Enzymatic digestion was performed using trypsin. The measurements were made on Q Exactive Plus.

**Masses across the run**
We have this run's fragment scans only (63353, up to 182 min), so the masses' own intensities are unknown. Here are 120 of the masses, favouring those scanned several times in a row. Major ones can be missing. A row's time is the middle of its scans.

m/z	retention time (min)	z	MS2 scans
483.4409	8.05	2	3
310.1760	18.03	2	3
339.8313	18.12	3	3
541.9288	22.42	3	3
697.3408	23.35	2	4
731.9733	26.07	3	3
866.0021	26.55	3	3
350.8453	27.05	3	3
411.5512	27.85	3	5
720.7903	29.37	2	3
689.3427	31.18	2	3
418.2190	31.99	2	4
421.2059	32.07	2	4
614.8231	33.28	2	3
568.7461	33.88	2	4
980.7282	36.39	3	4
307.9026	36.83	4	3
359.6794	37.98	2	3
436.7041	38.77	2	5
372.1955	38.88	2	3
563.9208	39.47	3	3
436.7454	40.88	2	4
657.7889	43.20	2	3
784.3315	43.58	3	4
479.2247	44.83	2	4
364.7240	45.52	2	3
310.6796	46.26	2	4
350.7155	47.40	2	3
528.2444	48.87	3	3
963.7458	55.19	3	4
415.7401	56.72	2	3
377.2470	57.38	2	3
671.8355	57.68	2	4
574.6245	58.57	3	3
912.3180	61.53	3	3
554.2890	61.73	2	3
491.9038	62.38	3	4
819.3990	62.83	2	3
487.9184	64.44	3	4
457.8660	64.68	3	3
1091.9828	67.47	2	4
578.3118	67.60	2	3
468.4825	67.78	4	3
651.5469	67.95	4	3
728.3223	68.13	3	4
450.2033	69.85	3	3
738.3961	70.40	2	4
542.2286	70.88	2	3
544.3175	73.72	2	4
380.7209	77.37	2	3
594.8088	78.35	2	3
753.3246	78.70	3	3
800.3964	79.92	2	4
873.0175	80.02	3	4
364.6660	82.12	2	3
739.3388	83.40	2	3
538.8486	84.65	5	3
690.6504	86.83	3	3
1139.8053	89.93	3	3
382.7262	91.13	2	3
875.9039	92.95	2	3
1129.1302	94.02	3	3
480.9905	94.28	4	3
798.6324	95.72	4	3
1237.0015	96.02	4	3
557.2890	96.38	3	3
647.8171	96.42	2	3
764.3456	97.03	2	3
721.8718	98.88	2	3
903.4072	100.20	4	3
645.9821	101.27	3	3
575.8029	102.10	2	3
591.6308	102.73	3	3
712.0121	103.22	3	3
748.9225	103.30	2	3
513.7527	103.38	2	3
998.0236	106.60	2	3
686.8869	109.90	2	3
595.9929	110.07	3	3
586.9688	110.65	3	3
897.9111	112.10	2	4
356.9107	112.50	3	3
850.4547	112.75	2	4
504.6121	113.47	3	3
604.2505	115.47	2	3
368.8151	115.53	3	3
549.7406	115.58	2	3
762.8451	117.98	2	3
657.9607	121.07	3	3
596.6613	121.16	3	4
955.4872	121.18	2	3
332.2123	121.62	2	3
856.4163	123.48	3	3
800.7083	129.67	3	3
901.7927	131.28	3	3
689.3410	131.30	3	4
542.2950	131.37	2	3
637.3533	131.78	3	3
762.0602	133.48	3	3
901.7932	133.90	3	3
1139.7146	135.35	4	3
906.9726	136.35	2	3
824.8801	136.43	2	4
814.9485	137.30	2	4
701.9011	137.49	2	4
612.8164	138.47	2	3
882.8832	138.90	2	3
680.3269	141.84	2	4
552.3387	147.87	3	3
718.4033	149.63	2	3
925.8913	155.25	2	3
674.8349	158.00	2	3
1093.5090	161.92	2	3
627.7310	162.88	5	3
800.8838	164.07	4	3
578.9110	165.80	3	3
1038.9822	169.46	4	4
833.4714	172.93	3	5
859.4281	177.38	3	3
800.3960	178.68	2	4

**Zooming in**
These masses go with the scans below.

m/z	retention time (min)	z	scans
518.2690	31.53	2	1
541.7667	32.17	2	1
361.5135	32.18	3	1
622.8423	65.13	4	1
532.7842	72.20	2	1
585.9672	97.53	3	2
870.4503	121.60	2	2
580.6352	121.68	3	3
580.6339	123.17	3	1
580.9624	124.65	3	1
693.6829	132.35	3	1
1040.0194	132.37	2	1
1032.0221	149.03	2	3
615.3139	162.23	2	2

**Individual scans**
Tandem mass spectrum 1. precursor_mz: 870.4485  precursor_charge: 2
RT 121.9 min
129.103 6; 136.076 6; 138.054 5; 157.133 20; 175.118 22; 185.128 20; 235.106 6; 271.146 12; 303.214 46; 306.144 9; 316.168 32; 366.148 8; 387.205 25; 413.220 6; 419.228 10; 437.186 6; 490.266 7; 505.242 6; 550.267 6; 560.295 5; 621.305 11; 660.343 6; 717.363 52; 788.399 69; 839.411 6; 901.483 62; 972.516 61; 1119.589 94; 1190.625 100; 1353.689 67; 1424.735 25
Peak labels:
136.076 → imm(Y)
157.133 → a2
175.118 → y1
185.128 → b2
235.106 → int AY
303.214 → y2
306.144 → int AYA
316.168 → b3
366.148 → int MAY
387.205 → b4
437.186 → int MAYA
550.267 → b5
560.295 → y10++
621.305 → b6
660.343 → y5
717.363 → y6
788.399 → y7
839.411 → b8
901.483 → y8
972.516 → y9
1119.589 → y10
1190.625 → y11
1353.689 → y12
1424.735 → y13
Top candidate: ALMAYAFALAGNQDKR
Probability: 0.99

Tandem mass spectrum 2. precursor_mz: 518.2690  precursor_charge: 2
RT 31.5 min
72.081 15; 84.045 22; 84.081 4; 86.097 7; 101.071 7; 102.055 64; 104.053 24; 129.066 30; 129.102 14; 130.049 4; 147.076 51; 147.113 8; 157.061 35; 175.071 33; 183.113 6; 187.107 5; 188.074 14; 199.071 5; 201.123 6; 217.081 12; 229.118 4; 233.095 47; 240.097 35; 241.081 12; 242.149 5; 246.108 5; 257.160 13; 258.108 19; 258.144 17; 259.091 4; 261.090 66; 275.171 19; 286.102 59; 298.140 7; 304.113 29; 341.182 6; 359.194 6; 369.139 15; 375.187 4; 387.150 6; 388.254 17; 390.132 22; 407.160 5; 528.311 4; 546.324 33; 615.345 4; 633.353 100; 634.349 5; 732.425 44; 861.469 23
Peak labels:
72.081 → imm(V)
84.045 → imm(E-H2O)
84.081 → imm(K-NH3)
86.097 → imm(L/I)
101.071 → imm(Q)
102.055 → imm(E)
129.102 → y1-H2O
147.076 → a2
147.113 → y1
157.061 → b2-H2O
175.071 → b2
187.107 → int VS
199.071 → int SE-H2O
201.123 → int EV-CO
217.081 → int SE
229.118 → int EV
242.149 → int LQ
246.108 → int SGT
257.160 → y2-H2O
258.144 → y2-NH3
275.171 → y2
286.102 → b3-H2O
304.113 → b3
359.194 → int SGTL
388.254 → y3
528.311 → y5-H2O
546.324 → y5
615.345 → y6-H2O
633.353 → y6
732.425 → y7
861.469 → y8
Top candidate: SSEVSGTLQK
Probability: 0.99

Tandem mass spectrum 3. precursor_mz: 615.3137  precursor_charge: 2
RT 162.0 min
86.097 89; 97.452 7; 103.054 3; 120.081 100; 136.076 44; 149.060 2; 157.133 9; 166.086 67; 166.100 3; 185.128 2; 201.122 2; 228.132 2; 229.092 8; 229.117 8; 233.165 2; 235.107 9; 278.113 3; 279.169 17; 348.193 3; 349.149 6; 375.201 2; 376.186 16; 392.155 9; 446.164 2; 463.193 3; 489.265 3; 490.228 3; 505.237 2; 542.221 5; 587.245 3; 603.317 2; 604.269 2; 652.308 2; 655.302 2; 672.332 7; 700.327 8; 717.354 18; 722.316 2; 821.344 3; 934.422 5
Peak labels:
86.097 → imm(L/I)
120.081 → imm(F)
136.076 → imm(Y)
157.133 → int AL-CO
166.086 → y1
185.128 → int AL
201.122 → a2
228.132 → int LN
229.092 → int NN
229.117 → b2
235.107 → int YA
278.113 → int NY
279.169 → y2
348.193 → a3
349.149 → int NYA
375.201 → int FLN
376.186 → b3
392.155 → int NNY
463.193 → int NNYA
489.265 → b4
490.228 → int DFLN
505.237 → int LNNY
603.317 → b5
700.327 → b6-NH3
717.354 → b6
934.422 → b8-NH3
Top candidate: IDFLNNYALF
Probability: 0.99

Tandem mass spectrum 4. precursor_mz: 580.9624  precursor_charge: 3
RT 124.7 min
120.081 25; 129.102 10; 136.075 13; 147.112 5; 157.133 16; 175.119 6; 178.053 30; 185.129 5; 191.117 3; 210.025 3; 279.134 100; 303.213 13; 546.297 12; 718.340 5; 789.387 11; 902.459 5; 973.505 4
Against scan 1, this peptide measures about 0.98 Da heavier. Shared peaks include scan 1's b2, y1 and y2. Moved by the same mass: that scan's y6 to 718.340, y7 to 789.387, y8 to 902.459, y9 to 973.505.
Peak labels:
120.081 → imm(F)
136.075 → imm(Y)
157.133 → a2
175.119 → y1
185.129 → b2
303.213 → y2
546.297 → y4
718.340 → y6
789.387 → y7
902.459 → y8
973.505 → y9
Top candidate: ALMAYAFALAGN(deam)QDKR
Probability: 0.95

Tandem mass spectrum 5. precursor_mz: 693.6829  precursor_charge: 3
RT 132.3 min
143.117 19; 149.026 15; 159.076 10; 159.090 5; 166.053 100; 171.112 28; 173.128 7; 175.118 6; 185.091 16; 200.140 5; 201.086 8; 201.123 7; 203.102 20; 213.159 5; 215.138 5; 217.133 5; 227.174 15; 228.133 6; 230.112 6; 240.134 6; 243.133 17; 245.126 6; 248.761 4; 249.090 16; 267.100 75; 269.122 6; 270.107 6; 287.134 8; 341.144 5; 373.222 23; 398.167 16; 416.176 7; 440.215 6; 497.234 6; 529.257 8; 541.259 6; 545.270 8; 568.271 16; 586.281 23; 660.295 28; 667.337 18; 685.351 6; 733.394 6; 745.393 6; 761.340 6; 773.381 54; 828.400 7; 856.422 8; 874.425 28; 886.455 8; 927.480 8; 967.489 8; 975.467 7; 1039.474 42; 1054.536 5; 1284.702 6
Peak labels:
143.117 → a2
159.076 → int GT
166.053 → y1
171.112 → b2
200.140 → int QV-CO
201.086 → int AE
203.102 → y2-CH4SO
213.159 → int VL
215.138 → int IT
217.133 → int PF-CO
228.133 → int QV
230.112 → int TQ
243.133 → int LE
245.126 → int PF
249.090 → y2-H2O
267.100 → y2
269.122 → int GTQ-H2O
287.134 → int GTQ
373.222 → int PFK
416.176 → int EGTQ
440.215 → b5-H2O
545.270 → int PFKGD
568.271 → b6-H2O
586.281 → b6
660.295 → int PFKGDD
667.337 → b7-H2O
685.351 → b7
927.480 → b9
1039.474 → y9
Top candidate: VAEGTQVLELPFKGDDITM(ox)
Probability: 0.90

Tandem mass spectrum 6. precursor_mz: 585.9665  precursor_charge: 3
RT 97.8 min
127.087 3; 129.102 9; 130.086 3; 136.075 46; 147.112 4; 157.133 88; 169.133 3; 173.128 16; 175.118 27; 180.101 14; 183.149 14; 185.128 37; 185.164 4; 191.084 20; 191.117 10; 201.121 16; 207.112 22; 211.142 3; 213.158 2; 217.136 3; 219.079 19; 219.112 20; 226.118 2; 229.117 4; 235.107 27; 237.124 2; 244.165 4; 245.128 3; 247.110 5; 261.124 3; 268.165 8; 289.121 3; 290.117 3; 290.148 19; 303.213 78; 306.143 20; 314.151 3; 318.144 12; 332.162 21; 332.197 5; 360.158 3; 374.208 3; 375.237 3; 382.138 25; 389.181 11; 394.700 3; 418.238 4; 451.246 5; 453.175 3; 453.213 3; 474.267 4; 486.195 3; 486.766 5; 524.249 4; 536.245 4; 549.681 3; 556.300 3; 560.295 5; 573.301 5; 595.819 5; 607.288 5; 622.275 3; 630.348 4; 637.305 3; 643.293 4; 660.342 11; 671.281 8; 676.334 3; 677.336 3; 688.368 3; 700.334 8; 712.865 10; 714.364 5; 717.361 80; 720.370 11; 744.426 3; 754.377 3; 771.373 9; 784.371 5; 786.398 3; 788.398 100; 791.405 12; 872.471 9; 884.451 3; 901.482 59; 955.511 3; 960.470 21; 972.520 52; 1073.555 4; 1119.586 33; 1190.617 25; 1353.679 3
Compared with scan 1, the neutral mass is about 16.00 Da heavier. The peaks in common include that scan's y6, y7, y8, y9, y10, y10++, y11 and y12. Shifted by that mass: scan 1's b3 to 332.162, b6 to 637.305.
Peak labels:
136.075 → imm(Y)
157.133 → a2
175.118 → y1
185.128 → b2
191.084 → int M(ox)A-CO
191.117 → int AF-CO
207.112 → int AY-CO
219.079 → int M(ox)A
219.112 → int AF
235.107 → int AY
261.124 → int LM(ox)
268.165 → b3-CH4SO
290.148 → int AFA
303.213 → y2
306.143 → int AYA
314.151 → b3-H2O
332.162 → b3
332.197 → int FAL
394.700 → y7++
418.238 → y3
451.246 → y8++
453.213 → int AYAF
486.766 → y9++
560.295 → y10++
573.301 → b6-CH4SO
595.819 → y11++
637.305 → b6
660.342 → y5
700.334 → y6-NH3
712.865 → y13++
717.361 → y6
720.370 → b7-CH4SO
771.373 → y7-NH3
784.371 → b7
788.398 → y7
791.405 → b8-CH4SO
884.451 → y8-NH3
901.482 → y8
972.520 → y9
1119.586 → y10
1190.617 → y11
1353.679 → y12
Top candidate: ALM(ox)AYAFALAGNQDKR
Probability: 0.99

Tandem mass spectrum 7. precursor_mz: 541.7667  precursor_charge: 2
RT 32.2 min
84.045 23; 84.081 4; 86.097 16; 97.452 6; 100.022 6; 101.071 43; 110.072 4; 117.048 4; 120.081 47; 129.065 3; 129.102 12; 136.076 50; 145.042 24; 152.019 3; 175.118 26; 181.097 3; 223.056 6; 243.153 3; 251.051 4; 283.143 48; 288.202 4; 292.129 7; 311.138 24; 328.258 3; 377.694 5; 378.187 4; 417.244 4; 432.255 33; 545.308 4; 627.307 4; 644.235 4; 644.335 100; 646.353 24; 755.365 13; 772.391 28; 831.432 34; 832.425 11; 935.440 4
Peak labels:
84.045 → imm(E-H2O)
84.081 → imm(K-NH3)
101.071 → imm(Q)
120.081 → imm(F)
136.076 → imm(Y)
175.118 → y1
283.143 → a2
292.129 → int YQ
311.138 → b2
377.694 → y6-H2O++
378.187 → y6-NH3++
432.255 → y3
627.307 → y5-NH3
644.335 → y5
755.365 → y6-NH3
772.391 → y6
Top candidate: FYQPDKER
Probability: 0.99

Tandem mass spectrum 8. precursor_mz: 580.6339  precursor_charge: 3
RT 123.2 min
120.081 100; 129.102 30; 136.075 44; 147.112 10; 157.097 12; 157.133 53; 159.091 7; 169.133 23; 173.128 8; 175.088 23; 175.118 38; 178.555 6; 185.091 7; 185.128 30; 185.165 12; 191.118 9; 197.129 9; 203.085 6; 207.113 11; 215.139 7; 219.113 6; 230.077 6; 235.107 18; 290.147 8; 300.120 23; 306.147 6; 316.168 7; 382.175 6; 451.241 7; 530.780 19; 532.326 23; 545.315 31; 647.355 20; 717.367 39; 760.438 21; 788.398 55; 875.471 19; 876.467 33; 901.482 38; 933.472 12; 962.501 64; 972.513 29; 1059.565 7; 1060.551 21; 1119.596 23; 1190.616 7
Same neutral mass as scan 1, at another charge. Shared peaks include that scan's b3, y1, y6, y7, y8, y9, y10 and y11.
Peak labels:
120.081 → imm(F)
136.075 → imm(Y)
157.133 → a2
175.088 → int MA-CO
175.118 → y1
185.128 → b2
191.118 → int AF-CO
203.085 → int MA
207.113 → int AY-CO
219.113 → int AF
235.107 → int AY
290.147 → int AFA
316.168 → b3
382.175 → int YAF
451.241 → y8++
717.367 → y6
788.398 → y7
901.482 → y8
972.513 → y9
1119.596 → y10
1190.616 → y11
Top candidate: ALMAYAFALAGNQDKR
Probability: 0.99

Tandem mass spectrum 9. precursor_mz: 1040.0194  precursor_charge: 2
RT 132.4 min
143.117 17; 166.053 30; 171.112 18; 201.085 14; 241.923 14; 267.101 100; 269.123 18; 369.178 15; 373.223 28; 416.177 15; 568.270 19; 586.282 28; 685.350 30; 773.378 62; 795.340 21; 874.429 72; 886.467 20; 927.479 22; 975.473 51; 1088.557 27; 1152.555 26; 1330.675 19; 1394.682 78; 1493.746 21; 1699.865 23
The same neutral mass as scan 5, in a different charge state and at about the same time. The peaks in common include scan 5's b2, b6, b7, b9, y1 and y2.
Peak labels:
143.117 → a2
166.053 → y1
171.112 → b2
201.085 → int AE
267.101 → y2
373.223 → int PFK
416.177 → int EGTQ
568.270 → b6-H2O
586.282 → b6
685.350 → b7
927.479 → b9
975.473 → y9-CH4SO
1088.557 → y10-CH4SO
1152.555 → y10
1394.682 → y12
1493.746 → y13
1699.865 → b16
Top candidate: VAEGTQVLELPFKGDDITM(ox)
Probability: 0.90

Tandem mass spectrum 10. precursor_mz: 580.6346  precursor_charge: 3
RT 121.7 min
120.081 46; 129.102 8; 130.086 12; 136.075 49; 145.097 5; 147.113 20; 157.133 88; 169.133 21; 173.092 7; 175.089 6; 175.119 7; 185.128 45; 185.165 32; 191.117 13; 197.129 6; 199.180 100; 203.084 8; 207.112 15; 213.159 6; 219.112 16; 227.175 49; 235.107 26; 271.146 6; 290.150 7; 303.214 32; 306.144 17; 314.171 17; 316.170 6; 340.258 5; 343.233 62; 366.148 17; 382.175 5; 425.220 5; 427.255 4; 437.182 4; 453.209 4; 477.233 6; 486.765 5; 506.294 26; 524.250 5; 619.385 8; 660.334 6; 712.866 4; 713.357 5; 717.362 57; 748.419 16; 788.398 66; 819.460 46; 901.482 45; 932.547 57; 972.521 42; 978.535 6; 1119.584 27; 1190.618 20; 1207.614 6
Same neutral mass as scan 1, at another charge and at about the same time. Recurring here: scan 1's y2, y5, y6, y7, y8, y9, y10 and y11.
Peak labels:
120.081 → imm(F)
136.075 → imm(Y)
157.133 → a2
175.089 → int MA-CO
175.119 → y1
185.128 → b2
191.117 → int AF-CO
203.084 → int MA
207.112 → int AY-CO
219.112 → int AF
235.107 → int AY
290.150 → int AFA
303.214 → y2
306.144 → int AYA
316.170 → b3
366.148 → int MAY
382.175 → int YAF
437.182 → int MAYA
453.209 → int AYAF
486.765 → y9++
660.334 → y5
712.866 → y13++
717.362 → y6
788.398 → y7
901.482 → y8
972.521 → y9
1119.584 → y10
1190.618 → y11
Top candidate: ALMAYAFALAGNQDKR
Probability: 0.99

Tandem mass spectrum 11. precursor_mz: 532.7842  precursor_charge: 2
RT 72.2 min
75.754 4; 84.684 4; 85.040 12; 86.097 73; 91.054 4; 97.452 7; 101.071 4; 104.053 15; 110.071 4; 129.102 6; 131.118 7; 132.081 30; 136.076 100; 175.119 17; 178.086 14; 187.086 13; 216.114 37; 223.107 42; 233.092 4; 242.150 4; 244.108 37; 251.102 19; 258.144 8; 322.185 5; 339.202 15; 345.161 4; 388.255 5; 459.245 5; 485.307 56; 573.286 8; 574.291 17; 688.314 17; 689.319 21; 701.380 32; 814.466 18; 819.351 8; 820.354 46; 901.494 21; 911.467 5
Peak labels:
86.097 → imm(L/I)
101.071 → imm(Q)
129.102 → y1-H2O
136.076 → imm(Y)
223.107 → a2
233.092 → b2-H2O
242.150 → int LQ
251.102 → b2
258.144 → y2-NH3
339.202 → int PLQ
388.255 → y3
485.307 → y4
701.380 → y6
814.466 → y7
901.494 → y8
Top candidate: YSLSEPLQK
Probability: 0.99
Looks chimeric with: GWMDNHFR, charge 2, m/z 531.73; its peaks: y1 175.119, b2 244.108, y2 322.185, y3 459.245, y4 573.286, y5 688.314, y6 819.351

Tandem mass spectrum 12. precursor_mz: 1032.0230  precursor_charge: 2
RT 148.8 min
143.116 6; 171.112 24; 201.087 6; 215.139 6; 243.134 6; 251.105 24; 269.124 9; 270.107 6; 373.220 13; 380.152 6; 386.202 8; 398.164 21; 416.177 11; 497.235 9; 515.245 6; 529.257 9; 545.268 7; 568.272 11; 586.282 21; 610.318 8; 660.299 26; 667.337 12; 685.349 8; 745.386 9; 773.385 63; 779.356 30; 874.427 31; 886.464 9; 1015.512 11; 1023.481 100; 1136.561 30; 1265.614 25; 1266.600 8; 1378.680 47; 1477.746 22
Relative to scan 9, this peptide measures about 15.99 Da lighter. Shared peaks include scan 9's b2, b6 and b7. Shifted by that mass: that scan's y2 to 251.105, y10 to 1136.561, y12 to 1378.680, y13 to 1477.746.
Peak labels:
143.116 → a2
171.112 → b2
201.087 → int AE
215.139 → int IT
243.134 → int LE
251.105 → y2
373.220 → int PFK
386.202 → int GTQV
416.177 → int EGTQ
545.268 → int PFKGD
568.272 → b6-H2O
586.282 → b6
660.299 → int PFKGDD
667.337 → b7-H2O
685.349 → b7
779.356 → y7
1023.481 → y9
1136.561 → y10
1265.614 → y11
1378.680 → y12
1477.746 → y13
Top candidate: VAEGTQVLELPFKGDDITM
Probability: 0.90

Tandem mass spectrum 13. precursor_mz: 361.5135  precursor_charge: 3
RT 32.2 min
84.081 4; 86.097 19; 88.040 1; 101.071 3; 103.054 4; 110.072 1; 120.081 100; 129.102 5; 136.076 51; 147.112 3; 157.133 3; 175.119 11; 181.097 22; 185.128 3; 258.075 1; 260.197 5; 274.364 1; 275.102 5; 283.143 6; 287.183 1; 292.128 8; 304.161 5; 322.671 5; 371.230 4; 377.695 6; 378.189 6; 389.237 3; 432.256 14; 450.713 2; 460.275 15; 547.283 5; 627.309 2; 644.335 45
Same neutral mass as scan 7, at another charge and at about the same time. Shared peaks include scan 7's y1, y3 and y5.
Peak labels:
84.081 → imm(K-NH3)
88.040 → imm(D)
101.071 → imm(Q)
120.081 → imm(F)
136.076 → imm(Y)
175.119 → y1
283.143 → a2
292.128 → int YQ
304.161 → y2
322.671 → y5++
377.695 → y6-H2O++
378.189 → y6-NH3++
432.256 → y3
547.283 → y4
627.309 → y5-NH3
644.335 → y5
Top candidate: FYQPDKER
Probability: 0.99

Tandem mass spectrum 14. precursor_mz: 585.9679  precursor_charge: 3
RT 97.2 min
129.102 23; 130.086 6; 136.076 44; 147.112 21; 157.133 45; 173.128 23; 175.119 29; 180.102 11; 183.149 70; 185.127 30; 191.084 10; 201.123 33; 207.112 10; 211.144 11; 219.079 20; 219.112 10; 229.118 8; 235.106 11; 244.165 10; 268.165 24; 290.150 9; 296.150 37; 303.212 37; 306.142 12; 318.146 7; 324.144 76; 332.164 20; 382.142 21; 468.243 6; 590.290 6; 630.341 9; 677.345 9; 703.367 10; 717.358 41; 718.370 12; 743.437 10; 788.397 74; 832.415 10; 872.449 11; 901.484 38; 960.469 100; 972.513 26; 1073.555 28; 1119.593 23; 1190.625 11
Same precursor as scan 6. Recurring here: that scan's y1, y2, y6, y7, y8, y9, y10 and y11.
Peak labels:
136.076 → imm(Y)
157.133 → a2
175.119 → y1
185.127 → b2
268.165 → b3-CH4SO
290.150 → int AFA
303.212 → y2
306.142 → int AYA
332.164 → b3
382.142 → int M(ox)AY
677.345 → y12++
717.358 → y6
788.397 → y7
901.484 → y8
972.513 → y9
1119.593 → y10
1190.625 → y11
Top candidate: ALM(ox)AYAFALAGNQDKR
Probability: 0.99

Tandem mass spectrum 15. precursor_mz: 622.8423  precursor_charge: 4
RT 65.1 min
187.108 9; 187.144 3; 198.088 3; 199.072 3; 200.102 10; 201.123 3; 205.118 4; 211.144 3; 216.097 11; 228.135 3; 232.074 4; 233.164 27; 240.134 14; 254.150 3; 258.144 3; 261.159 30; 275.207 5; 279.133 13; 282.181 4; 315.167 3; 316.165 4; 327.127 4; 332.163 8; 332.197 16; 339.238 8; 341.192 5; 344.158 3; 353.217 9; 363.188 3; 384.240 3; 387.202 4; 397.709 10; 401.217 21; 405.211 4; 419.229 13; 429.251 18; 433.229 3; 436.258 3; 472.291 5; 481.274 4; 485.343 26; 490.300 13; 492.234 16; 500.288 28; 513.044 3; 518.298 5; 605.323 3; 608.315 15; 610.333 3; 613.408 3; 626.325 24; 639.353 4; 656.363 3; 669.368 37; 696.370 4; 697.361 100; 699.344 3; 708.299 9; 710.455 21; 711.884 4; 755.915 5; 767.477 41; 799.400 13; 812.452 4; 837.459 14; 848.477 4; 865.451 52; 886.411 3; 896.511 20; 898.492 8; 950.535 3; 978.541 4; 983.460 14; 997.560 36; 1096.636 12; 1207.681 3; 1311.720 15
Peak labels:
198.088 → int QS-H2O
200.102 → int AQ
201.123 → int VT
211.144 → int PI
216.097 → int QS
228.135 → int QV
240.134 → int APA
275.207 → y2
282.181 → int PAI
315.167 → int SQV
339.238 → int PIK
341.192 → b3
344.158 → int QSQ
353.217 → int APAI
384.240 → y8++
397.709 → b8++
433.229 → b9++
481.274 → int PAIAQ
485.343 → y4
608.315 → b6-H2O
610.333 → int PRPTSA
613.408 → y6
626.325 → b6
656.363 → y13++
669.368 → a7
697.361 → b7
710.455 → y7
711.884 → y14-NH3++
755.915 → y15++
767.477 → y8
812.452 → y16++
837.459 → a9
865.451 → b9
896.511 → y9
950.535 → a10
978.541 → b10
997.560 → y10
1096.636 → y11
1207.681 → y12-NH3
1311.720 → y13
Top candidate: SPRPTSAPAIAQSQVTEGPGAPIKK
Probability: 0.99

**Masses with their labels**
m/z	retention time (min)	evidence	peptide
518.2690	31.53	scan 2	SSEVSGTLQK
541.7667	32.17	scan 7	FYQPDKER
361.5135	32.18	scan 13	FYQPDKER
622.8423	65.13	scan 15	SPRPTSAPAIAQSQVTEGPGAPIKK
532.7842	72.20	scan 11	YSLSEPLQK
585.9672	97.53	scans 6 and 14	ALM(ox)AYAFALAGNQDKR
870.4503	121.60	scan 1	ALMAYAFALAGNQDKR
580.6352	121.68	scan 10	ALMAYAFALAGNQDKR
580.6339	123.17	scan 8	ALMAYAFALAGNQDKR
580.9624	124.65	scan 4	ALMAYAFALAGN(deam)QDKR
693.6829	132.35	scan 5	VAEGTQVLELPFKGDDITM(ox)
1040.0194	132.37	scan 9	VAEGTQVLELPFKGDDITM(ox)
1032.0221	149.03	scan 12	VAEGTQVLELPFKGDDITM
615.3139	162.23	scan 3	IDFLNNYALF